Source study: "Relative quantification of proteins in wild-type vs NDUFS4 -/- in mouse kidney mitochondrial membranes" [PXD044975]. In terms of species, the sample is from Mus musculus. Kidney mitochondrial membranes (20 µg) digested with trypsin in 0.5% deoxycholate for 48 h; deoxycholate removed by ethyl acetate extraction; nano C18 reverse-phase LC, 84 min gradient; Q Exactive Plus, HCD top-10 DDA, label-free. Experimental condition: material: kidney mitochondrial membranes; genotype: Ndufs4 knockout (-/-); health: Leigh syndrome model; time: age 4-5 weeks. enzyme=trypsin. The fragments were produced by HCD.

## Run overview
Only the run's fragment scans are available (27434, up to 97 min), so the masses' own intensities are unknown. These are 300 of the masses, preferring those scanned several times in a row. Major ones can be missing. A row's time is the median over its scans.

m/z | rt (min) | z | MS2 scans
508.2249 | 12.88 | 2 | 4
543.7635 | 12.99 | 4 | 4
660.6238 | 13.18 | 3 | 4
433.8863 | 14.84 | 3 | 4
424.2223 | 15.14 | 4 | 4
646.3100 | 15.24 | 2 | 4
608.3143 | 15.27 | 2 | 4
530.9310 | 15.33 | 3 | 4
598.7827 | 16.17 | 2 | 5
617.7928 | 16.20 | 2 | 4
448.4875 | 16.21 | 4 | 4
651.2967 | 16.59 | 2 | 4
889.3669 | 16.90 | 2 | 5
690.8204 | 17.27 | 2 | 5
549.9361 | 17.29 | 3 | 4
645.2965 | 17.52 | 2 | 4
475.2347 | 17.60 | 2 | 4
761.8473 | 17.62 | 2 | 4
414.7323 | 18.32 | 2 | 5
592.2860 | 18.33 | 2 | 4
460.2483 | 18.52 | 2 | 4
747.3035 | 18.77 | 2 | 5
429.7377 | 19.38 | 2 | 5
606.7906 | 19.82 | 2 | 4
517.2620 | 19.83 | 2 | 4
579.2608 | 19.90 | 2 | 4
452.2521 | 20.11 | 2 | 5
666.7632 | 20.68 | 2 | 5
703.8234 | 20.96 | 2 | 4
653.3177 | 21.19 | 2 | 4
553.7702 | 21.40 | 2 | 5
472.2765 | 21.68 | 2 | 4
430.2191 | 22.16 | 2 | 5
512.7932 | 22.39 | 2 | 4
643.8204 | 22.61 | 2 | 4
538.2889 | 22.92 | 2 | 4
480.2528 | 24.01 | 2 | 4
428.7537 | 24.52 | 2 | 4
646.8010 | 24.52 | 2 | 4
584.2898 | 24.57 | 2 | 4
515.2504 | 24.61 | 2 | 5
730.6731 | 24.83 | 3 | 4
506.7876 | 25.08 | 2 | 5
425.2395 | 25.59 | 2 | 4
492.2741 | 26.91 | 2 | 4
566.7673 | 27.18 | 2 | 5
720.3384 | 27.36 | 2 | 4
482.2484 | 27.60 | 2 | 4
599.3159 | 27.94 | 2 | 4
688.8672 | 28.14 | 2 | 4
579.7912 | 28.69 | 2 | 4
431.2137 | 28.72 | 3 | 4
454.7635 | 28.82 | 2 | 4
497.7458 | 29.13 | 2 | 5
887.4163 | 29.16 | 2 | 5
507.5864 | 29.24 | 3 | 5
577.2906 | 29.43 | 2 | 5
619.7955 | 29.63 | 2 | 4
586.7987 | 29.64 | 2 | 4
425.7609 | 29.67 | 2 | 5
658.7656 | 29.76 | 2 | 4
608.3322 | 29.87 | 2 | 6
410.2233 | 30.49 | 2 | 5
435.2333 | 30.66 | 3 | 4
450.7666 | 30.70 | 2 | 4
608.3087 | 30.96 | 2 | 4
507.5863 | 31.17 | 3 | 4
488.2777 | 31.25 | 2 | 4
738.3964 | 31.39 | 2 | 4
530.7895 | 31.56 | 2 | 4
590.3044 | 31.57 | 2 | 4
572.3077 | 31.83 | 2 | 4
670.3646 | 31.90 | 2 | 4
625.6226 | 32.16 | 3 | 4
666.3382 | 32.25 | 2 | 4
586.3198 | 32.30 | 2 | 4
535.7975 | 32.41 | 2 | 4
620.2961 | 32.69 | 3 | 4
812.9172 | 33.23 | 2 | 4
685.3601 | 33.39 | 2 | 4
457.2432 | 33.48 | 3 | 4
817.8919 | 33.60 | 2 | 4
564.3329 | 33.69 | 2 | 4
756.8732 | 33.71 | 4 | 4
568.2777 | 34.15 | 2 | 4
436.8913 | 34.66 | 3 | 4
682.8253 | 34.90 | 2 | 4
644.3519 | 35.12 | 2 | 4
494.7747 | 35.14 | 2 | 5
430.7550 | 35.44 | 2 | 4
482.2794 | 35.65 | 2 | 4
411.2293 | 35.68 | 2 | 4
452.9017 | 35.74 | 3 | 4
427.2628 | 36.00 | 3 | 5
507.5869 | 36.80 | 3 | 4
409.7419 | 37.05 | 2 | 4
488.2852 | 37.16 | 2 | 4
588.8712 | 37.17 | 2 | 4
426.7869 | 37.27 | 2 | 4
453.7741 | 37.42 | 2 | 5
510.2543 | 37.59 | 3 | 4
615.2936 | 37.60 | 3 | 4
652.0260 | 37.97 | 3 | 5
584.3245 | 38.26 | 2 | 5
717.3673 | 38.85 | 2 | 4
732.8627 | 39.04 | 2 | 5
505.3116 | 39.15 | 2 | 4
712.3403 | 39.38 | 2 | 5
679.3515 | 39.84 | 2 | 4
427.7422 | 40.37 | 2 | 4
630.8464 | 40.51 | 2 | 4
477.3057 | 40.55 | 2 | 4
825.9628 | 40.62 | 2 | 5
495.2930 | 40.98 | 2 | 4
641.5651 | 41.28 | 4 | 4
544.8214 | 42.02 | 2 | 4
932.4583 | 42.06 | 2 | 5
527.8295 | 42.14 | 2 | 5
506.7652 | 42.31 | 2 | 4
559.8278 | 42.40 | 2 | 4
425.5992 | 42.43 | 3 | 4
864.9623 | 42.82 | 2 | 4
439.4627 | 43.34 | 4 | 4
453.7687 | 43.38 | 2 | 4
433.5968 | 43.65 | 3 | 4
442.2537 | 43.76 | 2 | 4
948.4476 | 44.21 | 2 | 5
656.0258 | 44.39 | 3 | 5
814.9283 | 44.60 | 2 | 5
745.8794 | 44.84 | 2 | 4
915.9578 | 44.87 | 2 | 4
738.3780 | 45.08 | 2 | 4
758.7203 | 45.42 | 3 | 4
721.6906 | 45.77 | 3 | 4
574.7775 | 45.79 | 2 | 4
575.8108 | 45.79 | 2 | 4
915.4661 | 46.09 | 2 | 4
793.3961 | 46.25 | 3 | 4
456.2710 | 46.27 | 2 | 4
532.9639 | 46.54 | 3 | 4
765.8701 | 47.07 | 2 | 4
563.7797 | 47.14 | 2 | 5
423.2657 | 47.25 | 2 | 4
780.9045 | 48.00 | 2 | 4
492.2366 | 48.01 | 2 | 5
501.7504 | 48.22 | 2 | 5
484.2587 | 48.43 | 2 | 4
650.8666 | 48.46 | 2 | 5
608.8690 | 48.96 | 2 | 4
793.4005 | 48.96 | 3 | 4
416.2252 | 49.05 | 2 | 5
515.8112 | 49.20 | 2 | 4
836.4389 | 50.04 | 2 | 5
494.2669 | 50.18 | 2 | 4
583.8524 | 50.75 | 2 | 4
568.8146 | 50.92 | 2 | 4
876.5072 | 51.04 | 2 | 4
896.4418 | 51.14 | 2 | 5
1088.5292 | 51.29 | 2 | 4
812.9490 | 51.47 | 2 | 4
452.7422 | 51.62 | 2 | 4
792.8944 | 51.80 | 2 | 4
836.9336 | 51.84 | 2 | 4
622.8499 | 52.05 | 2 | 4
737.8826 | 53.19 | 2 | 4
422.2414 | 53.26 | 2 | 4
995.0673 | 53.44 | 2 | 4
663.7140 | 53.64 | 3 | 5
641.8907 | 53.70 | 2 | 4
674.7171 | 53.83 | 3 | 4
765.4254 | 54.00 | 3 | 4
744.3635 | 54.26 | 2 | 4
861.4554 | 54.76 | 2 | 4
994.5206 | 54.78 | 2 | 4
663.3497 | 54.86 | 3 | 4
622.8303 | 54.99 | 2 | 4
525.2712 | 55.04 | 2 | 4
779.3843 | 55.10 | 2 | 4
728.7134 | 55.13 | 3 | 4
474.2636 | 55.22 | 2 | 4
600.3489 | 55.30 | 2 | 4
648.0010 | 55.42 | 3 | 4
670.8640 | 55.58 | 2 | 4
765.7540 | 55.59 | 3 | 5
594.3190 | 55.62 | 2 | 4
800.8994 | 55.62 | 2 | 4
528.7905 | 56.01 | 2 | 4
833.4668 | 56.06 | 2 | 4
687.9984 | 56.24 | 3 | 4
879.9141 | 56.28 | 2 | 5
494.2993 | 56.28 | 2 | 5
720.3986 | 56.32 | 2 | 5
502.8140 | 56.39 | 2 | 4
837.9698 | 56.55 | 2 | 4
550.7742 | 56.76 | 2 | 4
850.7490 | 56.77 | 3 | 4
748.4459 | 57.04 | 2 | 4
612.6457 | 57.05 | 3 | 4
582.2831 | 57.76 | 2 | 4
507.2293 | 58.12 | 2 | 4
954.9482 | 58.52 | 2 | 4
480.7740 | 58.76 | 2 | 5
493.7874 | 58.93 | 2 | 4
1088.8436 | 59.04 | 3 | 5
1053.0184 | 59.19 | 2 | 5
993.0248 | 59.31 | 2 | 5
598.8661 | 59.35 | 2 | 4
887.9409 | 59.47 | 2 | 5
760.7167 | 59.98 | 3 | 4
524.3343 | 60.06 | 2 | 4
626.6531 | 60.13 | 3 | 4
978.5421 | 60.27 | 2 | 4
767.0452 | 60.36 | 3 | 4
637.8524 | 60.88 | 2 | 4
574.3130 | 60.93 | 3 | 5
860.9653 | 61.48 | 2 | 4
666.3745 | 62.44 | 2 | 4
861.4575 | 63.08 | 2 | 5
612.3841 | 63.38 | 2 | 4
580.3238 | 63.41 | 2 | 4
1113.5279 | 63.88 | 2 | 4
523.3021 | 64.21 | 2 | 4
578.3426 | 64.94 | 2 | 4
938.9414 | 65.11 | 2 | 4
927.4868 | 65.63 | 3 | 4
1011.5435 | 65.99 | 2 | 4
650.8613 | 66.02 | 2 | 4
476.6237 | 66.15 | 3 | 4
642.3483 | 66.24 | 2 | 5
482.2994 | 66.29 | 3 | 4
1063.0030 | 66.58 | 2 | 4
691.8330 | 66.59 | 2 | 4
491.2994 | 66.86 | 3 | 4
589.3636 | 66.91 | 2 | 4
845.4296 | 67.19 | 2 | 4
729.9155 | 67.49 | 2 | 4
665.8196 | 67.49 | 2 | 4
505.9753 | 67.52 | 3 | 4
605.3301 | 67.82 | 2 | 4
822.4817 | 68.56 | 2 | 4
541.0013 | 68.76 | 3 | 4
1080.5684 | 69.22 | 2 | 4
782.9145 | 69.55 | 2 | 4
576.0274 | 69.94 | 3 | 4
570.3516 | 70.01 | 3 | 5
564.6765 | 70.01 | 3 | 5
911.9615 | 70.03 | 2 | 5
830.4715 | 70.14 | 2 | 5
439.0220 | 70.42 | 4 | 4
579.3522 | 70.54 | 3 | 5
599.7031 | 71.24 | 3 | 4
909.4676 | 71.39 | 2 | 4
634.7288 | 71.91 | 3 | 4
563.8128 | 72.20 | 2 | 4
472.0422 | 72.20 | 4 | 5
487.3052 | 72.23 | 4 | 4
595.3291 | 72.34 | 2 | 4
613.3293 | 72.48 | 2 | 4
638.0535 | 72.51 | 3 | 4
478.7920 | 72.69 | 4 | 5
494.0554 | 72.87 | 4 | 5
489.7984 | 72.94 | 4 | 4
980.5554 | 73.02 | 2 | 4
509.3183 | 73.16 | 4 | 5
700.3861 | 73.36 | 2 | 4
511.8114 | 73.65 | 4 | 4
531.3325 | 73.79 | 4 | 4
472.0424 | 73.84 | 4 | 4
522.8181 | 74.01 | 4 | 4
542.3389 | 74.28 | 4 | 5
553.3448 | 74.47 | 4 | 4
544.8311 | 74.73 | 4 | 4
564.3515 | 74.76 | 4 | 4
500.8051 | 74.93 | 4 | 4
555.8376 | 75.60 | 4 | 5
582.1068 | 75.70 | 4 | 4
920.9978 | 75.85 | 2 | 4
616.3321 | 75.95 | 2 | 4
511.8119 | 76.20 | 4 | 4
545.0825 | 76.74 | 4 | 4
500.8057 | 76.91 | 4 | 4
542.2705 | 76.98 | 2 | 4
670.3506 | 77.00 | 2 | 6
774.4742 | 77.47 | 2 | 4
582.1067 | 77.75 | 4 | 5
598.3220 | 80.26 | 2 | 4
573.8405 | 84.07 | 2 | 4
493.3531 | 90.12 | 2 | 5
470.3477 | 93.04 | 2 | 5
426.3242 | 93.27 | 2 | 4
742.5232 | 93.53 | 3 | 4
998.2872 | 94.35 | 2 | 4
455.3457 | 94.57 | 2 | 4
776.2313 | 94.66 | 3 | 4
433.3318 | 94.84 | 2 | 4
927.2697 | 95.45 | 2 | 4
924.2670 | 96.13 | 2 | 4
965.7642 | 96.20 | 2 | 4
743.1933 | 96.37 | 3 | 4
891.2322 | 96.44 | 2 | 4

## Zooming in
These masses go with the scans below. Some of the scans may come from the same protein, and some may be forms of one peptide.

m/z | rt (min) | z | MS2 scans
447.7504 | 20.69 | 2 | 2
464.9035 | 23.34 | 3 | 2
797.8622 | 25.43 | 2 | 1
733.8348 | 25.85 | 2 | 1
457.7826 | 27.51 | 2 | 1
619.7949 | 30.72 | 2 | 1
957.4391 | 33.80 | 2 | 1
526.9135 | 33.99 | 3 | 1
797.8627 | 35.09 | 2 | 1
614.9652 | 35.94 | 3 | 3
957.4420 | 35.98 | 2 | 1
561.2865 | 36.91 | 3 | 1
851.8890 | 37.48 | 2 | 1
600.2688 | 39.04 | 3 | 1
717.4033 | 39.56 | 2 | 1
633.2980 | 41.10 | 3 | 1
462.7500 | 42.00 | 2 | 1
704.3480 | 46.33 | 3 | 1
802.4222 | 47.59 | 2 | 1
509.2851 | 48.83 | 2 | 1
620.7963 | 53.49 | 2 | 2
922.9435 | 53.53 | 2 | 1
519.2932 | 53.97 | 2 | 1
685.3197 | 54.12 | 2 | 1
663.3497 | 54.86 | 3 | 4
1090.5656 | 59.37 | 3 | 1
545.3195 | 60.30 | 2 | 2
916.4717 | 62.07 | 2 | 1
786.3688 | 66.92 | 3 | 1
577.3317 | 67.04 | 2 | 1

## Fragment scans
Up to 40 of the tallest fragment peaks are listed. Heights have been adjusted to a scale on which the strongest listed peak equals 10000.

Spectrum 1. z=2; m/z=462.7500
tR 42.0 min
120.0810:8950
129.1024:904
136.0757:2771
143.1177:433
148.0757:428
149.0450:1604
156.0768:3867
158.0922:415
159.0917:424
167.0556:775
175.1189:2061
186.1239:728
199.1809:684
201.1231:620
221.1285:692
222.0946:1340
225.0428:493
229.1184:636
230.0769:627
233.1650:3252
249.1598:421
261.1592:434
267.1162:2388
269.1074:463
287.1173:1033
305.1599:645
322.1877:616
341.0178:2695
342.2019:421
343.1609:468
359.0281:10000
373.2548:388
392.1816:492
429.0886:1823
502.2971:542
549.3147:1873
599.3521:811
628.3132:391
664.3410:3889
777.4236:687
Fragment ions: 175.1189 y1 +R; 322.1877 y2 +F; 549.3147 y4 +NI; 664.3410 y5 +D; 777.4236 y6 +I; 261.1592 b2 +FI; 158.0922 y1-NH3; 305.1599 y2-NH3; 233.1650 a2; 343.1609 internal IDN; 120.0810 Imm-F
Top hit: FIDNIFR, 0.99

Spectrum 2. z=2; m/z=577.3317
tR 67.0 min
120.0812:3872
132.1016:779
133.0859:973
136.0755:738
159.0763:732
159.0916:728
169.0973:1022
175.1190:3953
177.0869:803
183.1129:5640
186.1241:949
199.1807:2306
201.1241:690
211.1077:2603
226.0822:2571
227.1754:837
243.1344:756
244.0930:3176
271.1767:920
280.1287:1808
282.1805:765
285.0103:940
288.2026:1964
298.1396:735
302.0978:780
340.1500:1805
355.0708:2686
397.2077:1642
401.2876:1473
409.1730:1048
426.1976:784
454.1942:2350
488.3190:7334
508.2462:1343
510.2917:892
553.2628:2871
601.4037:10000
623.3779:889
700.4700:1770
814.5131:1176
Fragment ions: 175.1190 y1 +R; 288.2026 y2 +L; 401.2876 y3 +L; 488.3190 y4 +S; 601.4037 y5 +L; 700.4700 y6 +V; 814.5131 y7 +N; 211.1077 b2 +[Gln->pyro-Glu]-QV; 340.1500 b3 +E; 454.1942 b4 +N; 553.2628 b5 +V; 271.1767 y2-NH3; 183.1129 a2; 426.1976 a4; 199.1807 internal LL-CO; 201.1241 internal LS; 226.0822 internal EN-H2O; 227.1754 internal LL; 244.0930 internal EN
Top hit: [Gln->pyro-Glu]-QVENVLSLLR, 0.99

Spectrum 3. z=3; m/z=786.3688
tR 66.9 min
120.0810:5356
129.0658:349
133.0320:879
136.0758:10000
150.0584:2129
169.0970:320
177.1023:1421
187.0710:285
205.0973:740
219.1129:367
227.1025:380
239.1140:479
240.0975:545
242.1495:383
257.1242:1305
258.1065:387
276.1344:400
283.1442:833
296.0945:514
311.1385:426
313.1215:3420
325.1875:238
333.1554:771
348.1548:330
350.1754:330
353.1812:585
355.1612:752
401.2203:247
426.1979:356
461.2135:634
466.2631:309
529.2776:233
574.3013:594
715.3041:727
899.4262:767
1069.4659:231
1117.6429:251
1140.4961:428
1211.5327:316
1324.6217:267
Fragment ions: 150.0584 y1 +M; 313.1215 y2 +Y; 205.0973 b2 +GF; 333.1554 b3 +Q; 461.2135 b4 +Q; 574.3013 b5 +I; 177.1023 a2; 129.0658 internal AG; 187.0710 internal GE; 219.1129 internal AF; 227.1025 internal PE; 240.0975 internal EQ-H2O; 242.1495 internal QI; 257.1242 internal QQ; 258.1065 internal EQ; 276.1344 internal FQ; 283.1442 internal FY-CO; 311.1385 internal FY; 355.1612 internal PEQ; 426.1979 internal PEQA; 120.0810 Imm-F; 136.0758 Imm-Y
Top hit: GFQQILAGEYDHLPEQAFYM, 0.90

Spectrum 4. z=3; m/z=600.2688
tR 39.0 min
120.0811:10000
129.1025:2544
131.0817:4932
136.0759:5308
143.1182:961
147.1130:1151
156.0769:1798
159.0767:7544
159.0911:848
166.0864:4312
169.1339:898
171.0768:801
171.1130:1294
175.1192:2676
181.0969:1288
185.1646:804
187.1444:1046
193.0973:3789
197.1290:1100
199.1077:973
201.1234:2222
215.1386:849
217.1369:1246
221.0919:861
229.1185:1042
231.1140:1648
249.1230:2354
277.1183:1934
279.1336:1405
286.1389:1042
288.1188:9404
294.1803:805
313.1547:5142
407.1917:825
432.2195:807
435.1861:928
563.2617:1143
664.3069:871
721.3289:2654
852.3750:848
Fragment ions: 175.1192 y1 +R; 432.2195 y3 +QE; 563.2617 y4 +M; 664.3069 y5 +T; 721.3289 y6 +G; 852.3750 y7 +M; 221.0919 b2 +GY; 193.0973 a2; 288.1188 internal ATD; 136.0759 Imm-Y
Top hit: GYQPTLATDMGTMQER, 0.85

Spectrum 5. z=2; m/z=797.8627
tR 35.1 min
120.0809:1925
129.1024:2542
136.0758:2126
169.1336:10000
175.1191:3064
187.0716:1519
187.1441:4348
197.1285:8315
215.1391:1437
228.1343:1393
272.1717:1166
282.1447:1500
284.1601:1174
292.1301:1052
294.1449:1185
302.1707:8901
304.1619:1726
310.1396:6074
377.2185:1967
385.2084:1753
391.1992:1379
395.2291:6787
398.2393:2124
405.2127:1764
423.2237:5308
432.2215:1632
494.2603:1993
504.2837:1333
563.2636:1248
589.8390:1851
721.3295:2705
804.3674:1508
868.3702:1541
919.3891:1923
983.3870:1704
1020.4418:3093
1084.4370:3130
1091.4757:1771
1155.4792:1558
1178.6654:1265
Against scan 4, this peptide measures about 204.07 Da lighter. The peaks in common include scan 4's y1, y3, y4 and y6.
Fragment ions: 175.1191 y1 +R; 304.1619 y2 +E; 432.2215 y3 +Q; 563.2636 y4 +M; 721.3295 y6 +GT; 868.3702 y7 +M[Oxidation]; 983.3870 y8 +D; 1084.4370 y9 +T; 1155.4792 y10 +A; 804.3674 y7-CH4SO; 919.3891 y8-CH4SO; 1020.4418 y9-CH4SO; 1091.4757 y10-CH4SO; 310.1396 b3-NH3; 423.2237 b4-NH3; 494.2603 b5-NH3
Top hit: QPTLATDM[Oxidation]GTMQER, 0.99

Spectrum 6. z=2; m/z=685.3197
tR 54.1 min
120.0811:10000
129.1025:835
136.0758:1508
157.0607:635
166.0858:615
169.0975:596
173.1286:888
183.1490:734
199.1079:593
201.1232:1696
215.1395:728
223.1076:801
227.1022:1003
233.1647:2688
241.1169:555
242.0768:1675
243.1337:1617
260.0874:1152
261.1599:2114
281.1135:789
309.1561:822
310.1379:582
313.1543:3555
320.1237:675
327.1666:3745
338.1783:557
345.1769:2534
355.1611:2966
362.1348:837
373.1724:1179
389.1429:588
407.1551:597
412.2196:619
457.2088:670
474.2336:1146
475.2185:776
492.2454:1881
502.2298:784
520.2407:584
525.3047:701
Fragment ions: nothing assigned
Top hit: not identified

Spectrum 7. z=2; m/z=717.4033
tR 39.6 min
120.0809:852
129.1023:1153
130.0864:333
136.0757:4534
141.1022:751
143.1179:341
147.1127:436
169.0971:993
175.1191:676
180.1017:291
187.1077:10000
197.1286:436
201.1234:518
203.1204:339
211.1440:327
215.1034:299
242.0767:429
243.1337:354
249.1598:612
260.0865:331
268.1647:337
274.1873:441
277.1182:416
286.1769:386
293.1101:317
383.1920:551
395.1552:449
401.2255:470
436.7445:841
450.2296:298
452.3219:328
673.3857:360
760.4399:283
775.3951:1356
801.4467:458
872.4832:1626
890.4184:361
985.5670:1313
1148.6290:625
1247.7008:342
Fragment ions: 187.1077 y2 +PA; 286.1769 y3 +V; 673.3857 b7; 801.4467 b8 +Q; 401.2255 b8 2+; 872.4832 b9 +A; 436.7445 b9 2+; 985.5670 b10 +I; 1148.6290 b11 +Y; 1247.7008 b12 +V; 268.1647 y3-H2O; 169.0971 b2-NH3; 197.1286 internal VP; 201.1234 internal SI; 136.0757 Imm-Y
Top hit: KGSITSVQAIYVPA, 0.90

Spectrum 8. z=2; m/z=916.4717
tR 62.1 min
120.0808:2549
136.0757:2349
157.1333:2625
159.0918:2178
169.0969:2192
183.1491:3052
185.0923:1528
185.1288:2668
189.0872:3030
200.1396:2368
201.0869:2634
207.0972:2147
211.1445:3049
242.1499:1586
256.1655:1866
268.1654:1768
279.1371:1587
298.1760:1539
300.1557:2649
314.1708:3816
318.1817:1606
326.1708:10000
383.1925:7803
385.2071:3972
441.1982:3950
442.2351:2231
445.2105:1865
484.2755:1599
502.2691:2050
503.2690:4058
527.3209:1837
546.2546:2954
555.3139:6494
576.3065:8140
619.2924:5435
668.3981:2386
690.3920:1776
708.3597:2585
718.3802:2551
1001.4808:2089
Fragment ions: 207.0972 y2 +TS; 619.2924 y6; 1001.4808 y10; 185.1288 b2 +AI; 256.1655 b3 +A; 385.2071 b4 +E; 555.3139 b6 +LG; 668.3981 b7 +I; 189.0872 y2-H2O; 157.1333 a2; 527.3209 a6; 268.1654 internal PAV; 300.1557 internal ELG; 314.1708 internal IAE; 326.1708 internal DPL; 383.1925 internal PAVD; 441.1982 internal DPLD; 136.0757 Imm-Y
Top hit: AIAELGIYPAVDPLDSTS, 0.90

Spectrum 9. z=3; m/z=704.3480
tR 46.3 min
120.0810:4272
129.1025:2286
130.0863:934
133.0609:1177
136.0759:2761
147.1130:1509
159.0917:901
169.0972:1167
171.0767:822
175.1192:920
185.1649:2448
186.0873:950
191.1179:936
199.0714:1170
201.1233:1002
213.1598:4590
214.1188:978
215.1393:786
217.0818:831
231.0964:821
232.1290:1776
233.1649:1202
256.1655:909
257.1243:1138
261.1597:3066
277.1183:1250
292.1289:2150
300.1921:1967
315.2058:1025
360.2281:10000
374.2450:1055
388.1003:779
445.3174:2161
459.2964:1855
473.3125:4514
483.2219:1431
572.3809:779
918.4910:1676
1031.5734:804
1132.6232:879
Fragment ions: 147.1130 y1 +K; 918.4910 y8; 1031.5734 y9 +L; 1132.6232 y10 +T; 217.0818 b2 +ES; 129.1025 y1-H2O; 130.0863 y1-NH3; 199.0714 b2-H2O; 483.2219 b5-H2O; 120.0810 Imm-F
Top hit: ESVNAAFEMTLTEGNKLEK, 0.90

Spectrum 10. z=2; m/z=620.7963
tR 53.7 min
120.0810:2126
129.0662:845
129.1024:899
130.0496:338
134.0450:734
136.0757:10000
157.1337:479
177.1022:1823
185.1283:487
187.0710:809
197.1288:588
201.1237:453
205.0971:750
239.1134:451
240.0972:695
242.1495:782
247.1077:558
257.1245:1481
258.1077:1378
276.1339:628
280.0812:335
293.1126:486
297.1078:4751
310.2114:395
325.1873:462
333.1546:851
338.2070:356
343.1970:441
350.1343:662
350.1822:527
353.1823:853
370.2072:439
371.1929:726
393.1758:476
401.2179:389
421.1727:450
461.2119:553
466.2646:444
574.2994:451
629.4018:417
Against scan 3, this peptide measures about 1116.51 Da lighter. The peaks in common include scan 3's b2, b3, b4 and b5.
Fragment ions: 134.0450 y1 +D; 297.1078 y2 +Y; 205.0971 b2 +GF; 333.1546 b3 +Q; 461.2119 b4 +Q; 574.2994 b5 +I; 177.1022 a2; 129.0662 internal AG; 157.1337 internal LA-CO; 185.1283 internal LA; 187.0710 internal GE; 240.0972 internal AGE-H2O; 242.1495 internal QI; 257.1245 internal QQ; 258.1077 internal AGE; 276.1339 internal FQ; 293.1126 internal EY; 350.1343 internal GEY; 370.2072 internal QQI; 371.1929 internal LAGE; 421.1727 internal AGEY; 120.0810 Imm-F; 136.0757 Imm-Y
Top hit: GFQQILAGEYD, 0.99

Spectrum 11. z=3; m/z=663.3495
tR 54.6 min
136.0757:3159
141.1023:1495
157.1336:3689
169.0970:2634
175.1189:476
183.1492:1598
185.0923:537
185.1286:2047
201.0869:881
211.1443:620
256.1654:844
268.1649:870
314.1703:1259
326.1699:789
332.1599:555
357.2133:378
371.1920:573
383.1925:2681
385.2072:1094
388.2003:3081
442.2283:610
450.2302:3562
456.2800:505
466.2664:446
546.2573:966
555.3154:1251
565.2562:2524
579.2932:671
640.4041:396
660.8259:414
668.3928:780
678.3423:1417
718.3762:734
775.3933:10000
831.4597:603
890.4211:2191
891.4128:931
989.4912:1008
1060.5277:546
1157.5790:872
Relative to scan 8, the neutral mass is about 156.10 Da heavier. Shared peaks include scan 8's b2, b3, b4, b6 and b7. Shifted by that mass: scan 8's y6 to 775.3933 (y7 here), y10 to 1157.5790 (y11 here).
Fragment ions: 175.1189 y1 +R; 450.2302 y4 +STS; 565.2562 y5 +D; 678.3423 y6 +L; 775.3933 y7 +P; 388.2003 y7 2+; 890.4211 y8 +D; 989.4912 y9 +V; 1060.5277 y10 +A; 1157.5790 y11 +P; 579.2932 y11 2+; 660.8259 y12 2+ +Y; 185.1286 b2 +AI; 256.1654 b3 +A; 385.2072 b4 +E; 555.3154 b6 +LG; 668.3928 b7 +I; 831.4597 b8 +Y; 157.1336 a2; 357.2133 a4; 640.4041 a7; 141.1023 internal PA-CO; 169.0970 internal PA; 183.1492 internal PL-CO; 201.0869 internal AE; 211.1443 internal PL; 268.1649 internal PAV; 314.1703 internal IAE; 326.1699 internal DPL; 332.1599 internal YPA; 371.1920 internal AELG; 383.1925 internal PAVD; 136.0757 Imm-Y
Top hit: AIAELGIYPAVDPLDSTSR, 0.99

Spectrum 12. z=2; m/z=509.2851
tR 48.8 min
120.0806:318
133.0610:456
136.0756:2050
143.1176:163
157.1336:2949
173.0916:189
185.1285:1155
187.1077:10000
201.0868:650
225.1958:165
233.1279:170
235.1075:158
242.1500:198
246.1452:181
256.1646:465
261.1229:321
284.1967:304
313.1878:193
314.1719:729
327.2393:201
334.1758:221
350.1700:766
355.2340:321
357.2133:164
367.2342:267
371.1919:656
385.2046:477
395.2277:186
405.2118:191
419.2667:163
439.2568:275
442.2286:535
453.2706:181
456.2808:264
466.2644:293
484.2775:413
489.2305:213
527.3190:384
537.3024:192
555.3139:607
Relative to scan 8, this peptide measures about 814.37 Da lighter. Recurring here: scan 8's b2, b3, b4 and b6. Shifted by that mass: scan 8's y10 to 187.1077 (y2 here).
Fragment ions: 187.1077 y2 +PA; 350.1700 y3 +Y; 185.1285 b2 +AI; 256.1646 b3 +A; 385.2046 b4 +E; 555.3139 b6 +LG; 537.3024 b6-H2O; 157.1336 a2; 357.2133 a4; 527.3190 a6; 173.0916 internal AE-CO; 201.0868 internal AE; 233.1279 internal YP-CO; 261.1229 internal YP; 284.1967 internal LGI; 314.1719 internal IAE; 334.1758 internal GIY; 371.1919 internal AELG; 136.0756 Imm-Y
Top hit: AIAELGIYPA, 0.98

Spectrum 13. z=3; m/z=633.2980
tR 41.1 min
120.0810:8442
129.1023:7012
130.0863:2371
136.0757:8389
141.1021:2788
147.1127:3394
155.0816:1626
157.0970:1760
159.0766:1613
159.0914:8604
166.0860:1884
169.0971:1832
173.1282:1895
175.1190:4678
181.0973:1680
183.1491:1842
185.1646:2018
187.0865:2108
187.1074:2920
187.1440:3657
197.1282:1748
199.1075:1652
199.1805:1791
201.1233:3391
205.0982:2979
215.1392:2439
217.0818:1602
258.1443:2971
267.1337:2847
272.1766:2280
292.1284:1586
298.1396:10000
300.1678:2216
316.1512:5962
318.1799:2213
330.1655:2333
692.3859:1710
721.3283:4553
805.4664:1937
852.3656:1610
Against scan 4, the neutral mass is about 99.09 Da heavier. The peaks in common include that scan's y1, y6 and y7.
Fragment ions: 175.1190 y1 +R; 721.3283 y6; 852.3656 y7 +M; 157.0970 b2 +VG; 129.1023 a2; 136.0757 Imm-Y
Top hit: VGYQPTLATDMGTMQER, 0.70

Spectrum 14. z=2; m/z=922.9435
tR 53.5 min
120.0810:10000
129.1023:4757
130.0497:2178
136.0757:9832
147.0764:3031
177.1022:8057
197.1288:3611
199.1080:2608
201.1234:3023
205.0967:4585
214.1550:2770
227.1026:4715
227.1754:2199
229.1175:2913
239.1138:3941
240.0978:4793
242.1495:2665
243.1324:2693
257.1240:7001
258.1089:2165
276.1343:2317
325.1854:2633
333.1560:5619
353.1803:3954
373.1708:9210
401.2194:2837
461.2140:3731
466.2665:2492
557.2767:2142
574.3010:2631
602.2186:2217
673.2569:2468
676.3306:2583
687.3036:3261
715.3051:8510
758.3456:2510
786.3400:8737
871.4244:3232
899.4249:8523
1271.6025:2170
Relative to scan 3, this peptide measures about 512.21 Da lighter. Shared peaks include that scan's b2, b3, b4 and b5.
Fragment ions: 147.0764 y1 +Q; 373.1708 y3 +PE; 1271.6025 y11; 205.0967 b2 +GF; 333.1560 b3 +Q; 461.2140 b4 +Q; 574.3010 b5 +I; 130.0497 y1-NH3; 258.1089 y2-H2O; 557.2767 b5-NH3; 177.1022 a2; 242.1495 internal LAG; 120.0810 Imm-F; 136.0757 Imm-Y
Top hit: GFQQILAGEYDHLPEQ, 0.80

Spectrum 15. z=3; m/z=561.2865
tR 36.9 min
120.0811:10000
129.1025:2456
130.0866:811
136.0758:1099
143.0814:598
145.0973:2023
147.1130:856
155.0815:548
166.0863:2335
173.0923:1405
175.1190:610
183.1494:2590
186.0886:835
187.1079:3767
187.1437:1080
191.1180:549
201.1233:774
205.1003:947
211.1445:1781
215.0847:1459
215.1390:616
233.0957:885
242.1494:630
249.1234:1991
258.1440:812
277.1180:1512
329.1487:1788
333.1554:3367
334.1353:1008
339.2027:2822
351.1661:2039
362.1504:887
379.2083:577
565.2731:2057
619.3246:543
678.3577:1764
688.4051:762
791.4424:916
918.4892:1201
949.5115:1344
Fragment ions: 147.1130 y1 +K; 688.4051 y6; 918.4892 y8 +TE; 143.0814 b2 +AA; 129.1025 y1-H2O; 130.0866 y1-NH3; 258.1440 y2-H2O; 120.0811 Imm-F
Top hit: AAFEMTLTEGNKLEK, 0.85

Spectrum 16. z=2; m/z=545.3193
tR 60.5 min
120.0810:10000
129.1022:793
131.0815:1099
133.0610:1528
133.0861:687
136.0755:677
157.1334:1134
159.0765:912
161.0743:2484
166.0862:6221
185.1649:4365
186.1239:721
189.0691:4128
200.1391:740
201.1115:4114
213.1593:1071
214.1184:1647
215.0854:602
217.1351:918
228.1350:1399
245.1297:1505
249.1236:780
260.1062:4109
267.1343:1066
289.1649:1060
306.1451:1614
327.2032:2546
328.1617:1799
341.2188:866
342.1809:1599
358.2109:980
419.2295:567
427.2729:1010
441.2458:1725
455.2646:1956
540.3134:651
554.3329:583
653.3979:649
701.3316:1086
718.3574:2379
Fragment ions: 166.0862 y1 +F; 267.1343 y2 +T; 213.1593 b2 +VI; 327.2032 b3 +N; 540.3134 b5 +VN; 653.3979 b6 +L; 249.1236 y2-H2O; 306.1451 y3-H2O; 419.2295 y4-H2O; 185.1649 a2; 131.0815 internal GT-CO; 159.0765 internal GT; 186.1239 internal NV-CO; 200.1391 internal IN-CO; 214.1184 internal NV; 228.1350 internal IN; 328.1617 internal NVN; 341.2188 internal NLI; 441.2458 internal INVN; 120.0810 Imm-F
Top hit: VINVNLIGTF, 0.99

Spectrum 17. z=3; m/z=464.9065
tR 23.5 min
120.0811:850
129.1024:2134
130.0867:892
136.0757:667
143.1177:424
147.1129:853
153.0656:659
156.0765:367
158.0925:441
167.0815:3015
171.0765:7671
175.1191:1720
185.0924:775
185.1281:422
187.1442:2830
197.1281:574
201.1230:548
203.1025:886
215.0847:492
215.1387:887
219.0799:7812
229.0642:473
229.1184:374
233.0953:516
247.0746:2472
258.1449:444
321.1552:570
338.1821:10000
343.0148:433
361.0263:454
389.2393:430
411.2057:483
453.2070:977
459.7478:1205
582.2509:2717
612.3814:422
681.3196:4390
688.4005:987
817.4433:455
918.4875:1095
Against scan 15, this peptide measures about 289.14 Da lighter. Shared peaks include that scan's y1, y6 and y8.
Fragment ions: 147.1129 y1 +K; 389.2393 y3 +LE; 688.4005 y6 +GNK; 817.4433 y7 +E; 918.4875 y8 +T; 459.7478 y8 2+; 129.1024 y1-H2O; 130.0867 y1-NH3; 258.1449 y2-H2O; 233.0953 a2
Top hit: EMTLTEGNKLEK, 0.90

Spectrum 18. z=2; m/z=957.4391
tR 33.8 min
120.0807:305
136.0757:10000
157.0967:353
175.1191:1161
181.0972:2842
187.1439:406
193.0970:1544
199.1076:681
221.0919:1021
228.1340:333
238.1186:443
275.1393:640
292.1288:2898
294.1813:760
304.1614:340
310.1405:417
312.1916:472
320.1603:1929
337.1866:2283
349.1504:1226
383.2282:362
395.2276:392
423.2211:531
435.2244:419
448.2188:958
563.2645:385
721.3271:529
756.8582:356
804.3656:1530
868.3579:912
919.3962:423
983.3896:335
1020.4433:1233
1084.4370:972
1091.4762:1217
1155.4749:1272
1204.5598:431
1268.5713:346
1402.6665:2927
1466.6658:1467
Compared with scan 5, this peptide measures about 319.15 Da heavier. Shared peaks include scan 5's y1, y2, y4, y6, y7, y8, y9 and y10.
Fragment ions: 175.1191 y1 +R; 304.1614 y2 +E; 563.2645 y4 +MQ; 721.3271 y6 +GT; 868.3579 y7 +M[Oxidation]; 983.3896 y8 +D; 1084.4370 y9 +T; 1155.4749 y10 +A; 1268.5713 y11 +L; 1466.6658 y13 +PT; 157.0967 b2 +VG; 320.1603 b3 +Y; 448.2188 b4 +Q; 804.3656 y7-CH4SO; 919.3962 y8-CH4SO; 1020.4433 y9-CH4SO; 1091.4762 y10-CH4SO; 1204.5598 y11-CH4SO; 1402.6665 y13-CH4SO; 181.0972 internal PT-H2O; 193.0970 internal GY-CO; 199.1076 internal PT; 221.0919 internal GY; 292.1288 internal YQ; 294.1813 internal PTL-H2O; 312.1916 internal PTL; 349.1504 internal GYQ; 383.2282 internal PTLA; 136.0757 Imm-Y
Top hit: VGYQPTLATDM[Oxidation]GTMQER, 0.99

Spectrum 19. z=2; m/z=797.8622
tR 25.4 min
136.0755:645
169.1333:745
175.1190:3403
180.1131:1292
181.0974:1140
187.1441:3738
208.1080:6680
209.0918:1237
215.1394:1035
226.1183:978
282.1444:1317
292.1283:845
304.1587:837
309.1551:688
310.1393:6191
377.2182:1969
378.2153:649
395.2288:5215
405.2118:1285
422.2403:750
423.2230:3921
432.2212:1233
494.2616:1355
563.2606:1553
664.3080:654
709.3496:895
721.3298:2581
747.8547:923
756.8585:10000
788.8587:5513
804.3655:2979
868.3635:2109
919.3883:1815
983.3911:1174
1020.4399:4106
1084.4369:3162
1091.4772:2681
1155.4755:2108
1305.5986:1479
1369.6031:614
The same precursor as scan 5, but 10 min earlier. Recurring here: that scan's y2, y3, y4, y6, y7, y8, y9 and y10.
Fragment ions: 175.1190 y1 +R; 304.1587 y2 +E; 432.2212 y3 +Q; 563.2606 y4 +M; 664.3080 y5 +T; 721.3298 y6 +G; 868.3635 y7 +M[Oxidation]; 983.3911 y8 +D; 1084.4369 y9 +T; 1155.4755 y10 +A; 1369.6031 y12 +TL; 226.1183 b2 +QP; 804.3655 y7-CH4SO; 919.3883 y8-CH4SO; 1020.4399 y9-CH4SO; 1091.4772 y10-CH4SO; 208.1080 b2-H2O; 209.0918 b2-NH3; 309.1551 b3-H2O; 310.1393 b3-NH3; 422.2403 b4-H2O; 423.2230 b4-NH3; 494.2616 b5-NH3; 709.3496 b7-H2O; 788.8587 p-H2O 2+; 187.1441 internal TL-CO; 215.1394 internal TL
Top hit: QPTLATDM[Oxidation]GTMQER, 0.99

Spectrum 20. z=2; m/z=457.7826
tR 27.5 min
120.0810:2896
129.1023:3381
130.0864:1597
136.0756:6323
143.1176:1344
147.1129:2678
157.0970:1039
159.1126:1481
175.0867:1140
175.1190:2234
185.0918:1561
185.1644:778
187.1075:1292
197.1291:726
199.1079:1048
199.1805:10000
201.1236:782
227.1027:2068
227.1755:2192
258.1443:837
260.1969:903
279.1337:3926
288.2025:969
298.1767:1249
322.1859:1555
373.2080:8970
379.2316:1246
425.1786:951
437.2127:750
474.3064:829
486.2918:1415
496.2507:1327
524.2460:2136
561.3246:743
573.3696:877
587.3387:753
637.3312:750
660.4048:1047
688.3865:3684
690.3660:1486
Fragment ions: 147.1129 y1 +K; 373.2080 y3 +PE; 486.2918 y4 +L; 587.3387 y5 +T; 688.3865 y6 +T; 227.1755 b2 +LL; 129.1023 y1-H2O; 130.0864 y1-NH3; 258.1443 y2-H2O; 199.1805 a2
Top hit: LLTTLPEK, 0.99

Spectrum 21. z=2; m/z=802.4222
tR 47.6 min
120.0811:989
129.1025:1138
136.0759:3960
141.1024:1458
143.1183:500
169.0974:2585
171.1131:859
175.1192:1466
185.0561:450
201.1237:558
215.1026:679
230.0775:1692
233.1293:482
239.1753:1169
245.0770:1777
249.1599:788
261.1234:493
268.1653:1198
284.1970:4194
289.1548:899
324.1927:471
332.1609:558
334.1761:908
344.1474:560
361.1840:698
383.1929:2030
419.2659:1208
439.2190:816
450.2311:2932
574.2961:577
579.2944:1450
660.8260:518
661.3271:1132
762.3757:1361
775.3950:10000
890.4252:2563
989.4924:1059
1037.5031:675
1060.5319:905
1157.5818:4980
Against scan 11, this peptide measures about 384.20 Da lighter. The peaks in common include scan 11's y4, y7, y8, y9, y10, y11, y11 2+ and y12 2+. Shifted by that mass: that scan's b6 to 171.1131 (b2 here), b7 to 284.1970 (b3 here).
Fragment ions: 175.1192 y1 +R; 450.2311 y4 +STS; 775.3950 y7 +PLD; 890.4252 y8 +D; 989.4924 y9 +V; 1060.5319 y10 +A; 1157.5818 y11 +P; 579.2944 y11 2+; 660.8260 y12 2+ +Y; 171.1131 b2 +LG; 284.1970 b3 +I; 143.1183 a2; 141.1024 internal PA-CO; 169.0974 internal PA; 215.1026 internal VD; 233.1293 internal YP-CO; 261.1234 internal YP; 268.1653 internal PAV; 332.1609 internal YPA; 334.1761 internal GIY; 383.1929 internal PAVD; 136.0759 Imm-Y
Top hit: LGIYPAVDPLDSTSR, 0.99

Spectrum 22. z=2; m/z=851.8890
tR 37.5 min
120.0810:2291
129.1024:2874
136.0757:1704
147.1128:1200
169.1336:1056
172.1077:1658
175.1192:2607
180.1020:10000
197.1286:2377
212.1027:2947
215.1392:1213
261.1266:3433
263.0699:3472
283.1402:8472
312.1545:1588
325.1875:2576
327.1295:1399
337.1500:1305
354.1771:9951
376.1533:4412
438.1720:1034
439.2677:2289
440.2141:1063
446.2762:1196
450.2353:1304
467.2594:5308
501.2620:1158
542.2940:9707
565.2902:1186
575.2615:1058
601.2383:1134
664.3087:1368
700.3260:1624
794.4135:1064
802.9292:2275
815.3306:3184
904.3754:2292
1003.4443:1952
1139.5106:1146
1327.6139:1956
Fragment ions: 904.3754 y8; 1003.4443 y9 +V; 1327.6139 y12 +PNI; 664.3087 y12 2+; 261.1266 b2 +IM[Oxidation]; 376.1533 b3 +D; 700.3260 b6 +PNI; 197.1286 b2-CH4SO; 312.1545 b3-CH4SO; 136.0757 Imm-Y
Top hit: IM[Oxidation]DPNIVGNEHYDVA, 0.65

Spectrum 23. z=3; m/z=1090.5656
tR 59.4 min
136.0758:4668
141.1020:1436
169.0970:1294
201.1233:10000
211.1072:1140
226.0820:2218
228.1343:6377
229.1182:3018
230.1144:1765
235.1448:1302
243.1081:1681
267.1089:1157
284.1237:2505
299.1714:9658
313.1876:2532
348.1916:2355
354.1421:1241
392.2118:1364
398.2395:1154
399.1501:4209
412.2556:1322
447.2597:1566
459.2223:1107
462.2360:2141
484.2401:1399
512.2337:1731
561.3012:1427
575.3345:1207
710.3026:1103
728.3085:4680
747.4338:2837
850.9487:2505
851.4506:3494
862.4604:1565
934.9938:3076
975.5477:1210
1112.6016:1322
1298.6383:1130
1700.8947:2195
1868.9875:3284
Fragment ions: 747.4338 y7; 862.4604 y8 +D; 975.5477 y9 +L; 1112.6016 y10 +H; 1700.8947 y16; 850.9487 y16 2+; 1868.9875 y18 +PA; 934.9938 y18 2+; 1298.6383 y25 2+; 228.1343 b2 +VQ; 299.1714 b3 +A; 412.2556 b4 +I; 211.1072 b2-NH3; 141.1020 internal PA-CO; 169.0970 internal PA; 201.1233 internal TV; 229.1182 internal DL; 284.1237 internal PAD; 313.1876 internal QAI; 348.1916 internal AIY; 399.1501 internal PADD; 447.2597 internal AIYV; 512.2337 internal PADDL; 136.0758 Imm-Y; 851.4506 y16 2+ isotope
Top hit: VQAIYVPADDLTDPAPATTFAHLDATTVLSR, 0.90

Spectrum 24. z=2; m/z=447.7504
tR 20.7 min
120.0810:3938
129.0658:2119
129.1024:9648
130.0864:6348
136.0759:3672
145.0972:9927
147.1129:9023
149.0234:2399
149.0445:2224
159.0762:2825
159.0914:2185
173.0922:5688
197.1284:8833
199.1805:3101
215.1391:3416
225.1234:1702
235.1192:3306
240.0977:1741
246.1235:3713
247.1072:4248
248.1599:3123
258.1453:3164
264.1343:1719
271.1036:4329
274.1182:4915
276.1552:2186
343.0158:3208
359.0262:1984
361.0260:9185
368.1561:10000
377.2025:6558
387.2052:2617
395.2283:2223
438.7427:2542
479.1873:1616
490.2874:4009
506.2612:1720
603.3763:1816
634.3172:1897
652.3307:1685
Fragment ions: 147.1129 y1 +K; 276.1552 y2 +E; 377.2025 y3 +T; 490.2874 y4 +I; 603.3763 y5 +I; 129.1024 y1-H2O; 130.0864 y1-NH3; 258.1453 y2-H2O; 274.1182 b2-H2O; 387.2052 b3-H2O; 264.1343 a2; 438.7427 p-H2O 2+; 136.0759 Imm-Y
Top hit: QYIITEK, 0.99

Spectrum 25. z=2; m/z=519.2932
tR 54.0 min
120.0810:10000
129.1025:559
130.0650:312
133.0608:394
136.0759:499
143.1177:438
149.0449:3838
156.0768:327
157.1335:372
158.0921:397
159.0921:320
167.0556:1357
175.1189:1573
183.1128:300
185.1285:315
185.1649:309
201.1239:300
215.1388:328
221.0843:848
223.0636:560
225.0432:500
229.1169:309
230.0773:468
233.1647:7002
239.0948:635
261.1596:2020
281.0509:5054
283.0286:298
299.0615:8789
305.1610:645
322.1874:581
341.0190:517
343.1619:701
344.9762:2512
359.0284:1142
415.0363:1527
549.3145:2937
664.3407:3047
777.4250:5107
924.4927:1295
Against scan 1, this peptide measures about 113.09 Da heavier. Shared peaks include that scan's y1, y2, y4, y5 and y6.
Fragment ions: 175.1189 y1 +R; 322.1874 y2 +F; 549.3145 y4 +NI; 664.3407 y5 +D; 777.4250 y6 +I; 924.4927 y7 +F; 261.1596 b2 +LF; 158.0921 y1-NH3; 305.1610 y2-NH3; 233.1647 a2; 201.1239 internal ID-CO; 229.1169 internal ID; 230.0773 internal DN; 343.1619 internal IDN; 120.0810 Imm-F
Top hit: LFIDNIFR, 0.99

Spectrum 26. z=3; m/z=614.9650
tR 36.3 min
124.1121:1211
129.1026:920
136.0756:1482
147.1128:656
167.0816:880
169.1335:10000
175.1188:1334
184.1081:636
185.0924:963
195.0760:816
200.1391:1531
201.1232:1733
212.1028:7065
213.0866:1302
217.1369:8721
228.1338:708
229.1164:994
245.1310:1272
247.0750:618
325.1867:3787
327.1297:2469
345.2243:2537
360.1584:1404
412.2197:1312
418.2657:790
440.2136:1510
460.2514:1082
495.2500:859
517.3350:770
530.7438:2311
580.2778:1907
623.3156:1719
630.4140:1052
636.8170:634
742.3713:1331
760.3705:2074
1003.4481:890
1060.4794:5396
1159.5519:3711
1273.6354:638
Fragment ions: 175.1188 y1 +R; 345.2243 y3 +VA; 460.2514 y4 +D; 623.3156 y5 +Y; 760.3705 y6 +H; 1060.4794 y9 +GNE; 530.7438 y9 2+; 1159.5519 y10 +V; 580.2778 y10 2+; 636.8170 y11 2+ +I; 742.3713 y13 2+ +PN; 495.2500 y13 3+; 245.1310 b2 +IM; 360.1584 b3 +D; 217.1369 a2; 184.1081 internal PN-CO; 185.0924 internal DP-CO; 200.1391 internal NI-CO; 212.1028 internal PN; 213.0866 internal DP; 228.1338 internal NI; 247.0750 internal MD; 325.1867 internal PNI; 327.1297 internal DPN; 440.2136 internal DPNI; 136.0756 Imm-Y
Top hit: IMDPNIVGNEHYDVAR, 0.99

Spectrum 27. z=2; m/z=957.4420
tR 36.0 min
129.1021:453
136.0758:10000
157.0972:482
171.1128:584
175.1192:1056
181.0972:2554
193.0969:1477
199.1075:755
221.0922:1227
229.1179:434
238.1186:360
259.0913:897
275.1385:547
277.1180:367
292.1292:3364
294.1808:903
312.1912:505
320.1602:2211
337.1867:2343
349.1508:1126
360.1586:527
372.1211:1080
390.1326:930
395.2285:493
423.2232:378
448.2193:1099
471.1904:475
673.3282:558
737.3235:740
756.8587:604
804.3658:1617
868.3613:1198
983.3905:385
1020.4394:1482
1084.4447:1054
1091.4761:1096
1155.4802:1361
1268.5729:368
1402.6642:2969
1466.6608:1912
The same precursor as scan 18, but 2 min later. A modification may sit on another residue here, which would move the fragments between the two sites. Shared peaks include scan 18's b4, y1, y7, y8, y9, y10, y11 and y13.
Fragment ions: 175.1192 y1 +R; 737.3235 y6; 868.3613 y7 +M; 983.3905 y8 +D; 1084.4447 y9 +T; 1155.4802 y10 +A; 1268.5729 y11 +L; 1466.6608 y13 +PT; 157.0972 b2 +VG; 320.1602 b3 +Y; 448.2193 b4 +Q; 673.3282 y6-CH4SO; 804.3658 y7-CH4SO; 1020.4394 y9-CH4SO; 1091.4761 y10-CH4SO; 1402.6642 y13-CH4SO; 129.1021 a2; 171.1128 internal PT-CO; 181.0972 internal PT-H2O; 193.0969 internal GY-CO; 199.1075 internal PT; 221.0922 internal GY; 292.1292 internal YQ; 294.1808 internal PTL-H2O; 312.1912 internal PTL; 349.1508 internal GYQ; 136.0758 Imm-Y
Top hit: VGYQPTLATDMGTM[Oxidation]QER, 0.95

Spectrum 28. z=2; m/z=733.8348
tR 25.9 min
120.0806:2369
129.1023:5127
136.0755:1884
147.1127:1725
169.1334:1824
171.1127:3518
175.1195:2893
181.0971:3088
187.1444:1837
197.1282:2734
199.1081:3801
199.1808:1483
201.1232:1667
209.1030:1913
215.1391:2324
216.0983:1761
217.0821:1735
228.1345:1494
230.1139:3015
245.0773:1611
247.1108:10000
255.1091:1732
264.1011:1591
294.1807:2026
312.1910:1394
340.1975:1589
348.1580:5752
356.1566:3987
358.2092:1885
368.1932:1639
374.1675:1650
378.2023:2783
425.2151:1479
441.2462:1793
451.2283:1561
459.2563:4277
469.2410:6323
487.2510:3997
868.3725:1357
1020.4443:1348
Fragment ions: 175.1195 y1 +R; 868.3725 y7; 199.1081 b2 +PT; 312.1910 b3 +L; 1020.4443 y9-CH4SO; 181.0971 b2-H2O; 294.1807 b3-H2O; 171.1127 a2
Top hit: PTLATDM[Oxidation]GTMQER, 0.50; PTLATDMGTM[Oxidation]QER, 0.10

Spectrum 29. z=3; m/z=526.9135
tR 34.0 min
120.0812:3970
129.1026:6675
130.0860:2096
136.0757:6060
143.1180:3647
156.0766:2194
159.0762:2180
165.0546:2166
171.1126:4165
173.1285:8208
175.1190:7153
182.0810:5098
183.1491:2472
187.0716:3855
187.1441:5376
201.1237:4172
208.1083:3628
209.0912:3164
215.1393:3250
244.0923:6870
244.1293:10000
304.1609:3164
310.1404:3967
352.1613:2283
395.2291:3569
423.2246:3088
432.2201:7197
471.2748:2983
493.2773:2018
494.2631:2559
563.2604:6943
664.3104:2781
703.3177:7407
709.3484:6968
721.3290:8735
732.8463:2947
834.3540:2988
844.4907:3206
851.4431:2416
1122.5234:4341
Compared with scan 19, this peptide measures about 15.99 Da lighter. The peaks in common include that scan's y1, y2, y3, y4, y5 and y6.
Fragment ions: 175.1190 y1 +R; 304.1609 y2 +E; 432.2201 y3 +Q; 563.2604 y4 +M; 664.3104 y5 +T; 721.3290 y6 +G; 703.3177 y6-H2O; 352.1613 y6-H2O 2+; 834.3540 y7-H2O; 208.1083 b2-H2O; 209.0912 b2-NH3; 310.1404 b3-NH3; 423.2246 b4-NH3; 493.2773 b5-H2O; 494.2631 b5-NH3; 709.3484 b7-H2O; 159.0762 internal GT; 187.1441 internal TL-CO; 215.1393 internal TL
Top hit: QPTLATDMGTMQER, 0.90

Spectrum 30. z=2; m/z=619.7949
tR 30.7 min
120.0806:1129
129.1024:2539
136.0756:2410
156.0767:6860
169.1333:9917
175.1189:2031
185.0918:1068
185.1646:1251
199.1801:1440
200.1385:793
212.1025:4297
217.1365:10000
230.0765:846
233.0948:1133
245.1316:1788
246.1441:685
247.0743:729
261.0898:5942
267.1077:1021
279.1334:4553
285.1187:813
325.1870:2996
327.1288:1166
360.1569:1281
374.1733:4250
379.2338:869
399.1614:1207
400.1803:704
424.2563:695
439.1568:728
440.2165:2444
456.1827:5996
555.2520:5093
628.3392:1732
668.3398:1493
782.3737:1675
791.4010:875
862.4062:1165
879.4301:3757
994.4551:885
Against scan 26, this peptide measures about 604.30 Da lighter. The peaks in common include that scan's b2 and b3. Moved by the same mass, divided by the ion's charge: that scan's y6 to 156.0767 (y1 here), y9 to 456.1827 (y4 here), y10 to 555.2520 (y5 here), y13 2+ to 440.2165 (y8 2+ here).
Fragment ions: 156.0767 y1 +H; 285.1187 y2 +E; 399.1614 y3 +N; 456.1827 y4 +G; 555.2520 y5 +V; 668.3398 y6 +I; 782.3737 y7 +N; 879.4301 y8 +P; 440.2165 y8 2+; 994.4551 y9 +D; 245.1316 b2 +IM; 360.1569 b3 +D; 267.1077 y2-H2O; 439.1568 y4-NH3; 862.4062 y8-NH3; 217.1365 a2; 212.1025 internal PN; 247.0743 internal MD; 325.1870 internal PNI; 327.1288 internal DPN; 400.1803 internal VGNE; 424.2563 internal PNIV
Top hit: IMDPNIVGNEH, 0.99

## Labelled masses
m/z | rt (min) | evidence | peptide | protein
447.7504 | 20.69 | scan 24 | QYIITEK | Echs1
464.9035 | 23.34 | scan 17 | EMTLTEGNKLEK | Echs1
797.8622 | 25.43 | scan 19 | QPTLATDM[Oxidation]GTMQER | Atp5f1b
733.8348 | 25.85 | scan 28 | PTLATDM[Oxidation]GTMQER (only a guess) | Atp5f1b, if the peptide is right
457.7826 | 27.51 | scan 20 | LLTTLPEK | Hsd17b10
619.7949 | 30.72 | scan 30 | IMDPNIVGNEH | Atp5f1b
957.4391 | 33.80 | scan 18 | VGYQPTLATDM[Oxidation]GTMQER | Atp5f1b
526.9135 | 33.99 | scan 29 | QPTLATDMGTMQER | Atp5f1b
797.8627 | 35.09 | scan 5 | QPTLATDM[Oxidation]GTMQER | Atp5f1b
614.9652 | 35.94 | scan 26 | IMDPNIVGNEHYDVAR | Atp5f1b
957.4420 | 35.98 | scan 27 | VGYQPTLATDMGTM[Oxidation]QER | Atp5f1b
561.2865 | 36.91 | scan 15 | AAFEMTLTEGNKLEK | Echs1
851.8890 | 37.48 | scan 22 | IM[Oxidation]DPNIVGNEHYDVA (uncertain) | Atp5f1b, if the peptide is right
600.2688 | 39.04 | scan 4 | GYQPTLATDMGTMQER | Atp5f1b
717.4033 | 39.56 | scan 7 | KGSITSVQAIYVPA | Atp5f1b
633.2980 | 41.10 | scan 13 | VGYQPTLATDMGTMQER (uncertain) | Atp5f1b, if the peptide is right
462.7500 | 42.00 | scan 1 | FIDNIFR | Atp5f1b
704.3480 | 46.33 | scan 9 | ESVNAAFEMTLTEGNKLEK | Echs1
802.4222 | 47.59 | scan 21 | LGIYPAVDPLDSTSR | Atp5f1b
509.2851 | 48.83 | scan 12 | AIAELGIYPA | Atp5f1b
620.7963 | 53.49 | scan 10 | GFQQILAGEYD | Atp5f1b
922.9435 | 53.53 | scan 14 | GFQQILAGEYDHLPEQ (uncertain) | Atp5f1b, if the peptide is right
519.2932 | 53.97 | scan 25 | LFIDNIFR | Atp5f1b
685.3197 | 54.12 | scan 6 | unknown | -
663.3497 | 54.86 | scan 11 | AIAELGIYPAVDPLDSTSR | Atp5f1b
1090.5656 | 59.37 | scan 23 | VQAIYVPADDLTDPAPATTFAHLDATTVLSR | Atp5f1b
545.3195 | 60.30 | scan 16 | VINVNLIGTF | Hsd17b10
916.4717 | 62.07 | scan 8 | AIAELGIYPAVDPLDSTS | Atp5f1b
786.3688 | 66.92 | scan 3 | GFQQILAGEYDHLPEQAFYM | Atp5f1b
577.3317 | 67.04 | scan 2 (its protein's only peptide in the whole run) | [Gln->pyro-Glu]-QVENVLSLLR | Antkmt (rests on one peptide)

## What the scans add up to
- Scans 1, 3, 4, 5, 7, 8, 10, 11, 12, 18, 19, 21, 23, 25, 26, 27, 29 and 30: 15 peptides of ATP synthase F(1) complex catalytic subunit beta, mitochondrial (Atp5f1b, P56480). These scans cover residues 303-310, 329-345, 351-422 and 490-509 of its 529 residues. Scans 13, 14, 22 and 28 may belong here too.
- Scans 9, 15, 17 and 24: 4 peptides of Enoyl-CoA hydratase, mitochondrial (Echs1, Q8BH95). These scans cover residues 34-40 and 242-260 of its 290 residues.
- Scans 16 and 20: 2 peptides of 3-hydroxyacyl-CoA dehydrogenase type-2 (Hsd17b10, O08756). These scans cover residues 117-126 and 205-212 of its 261 residues.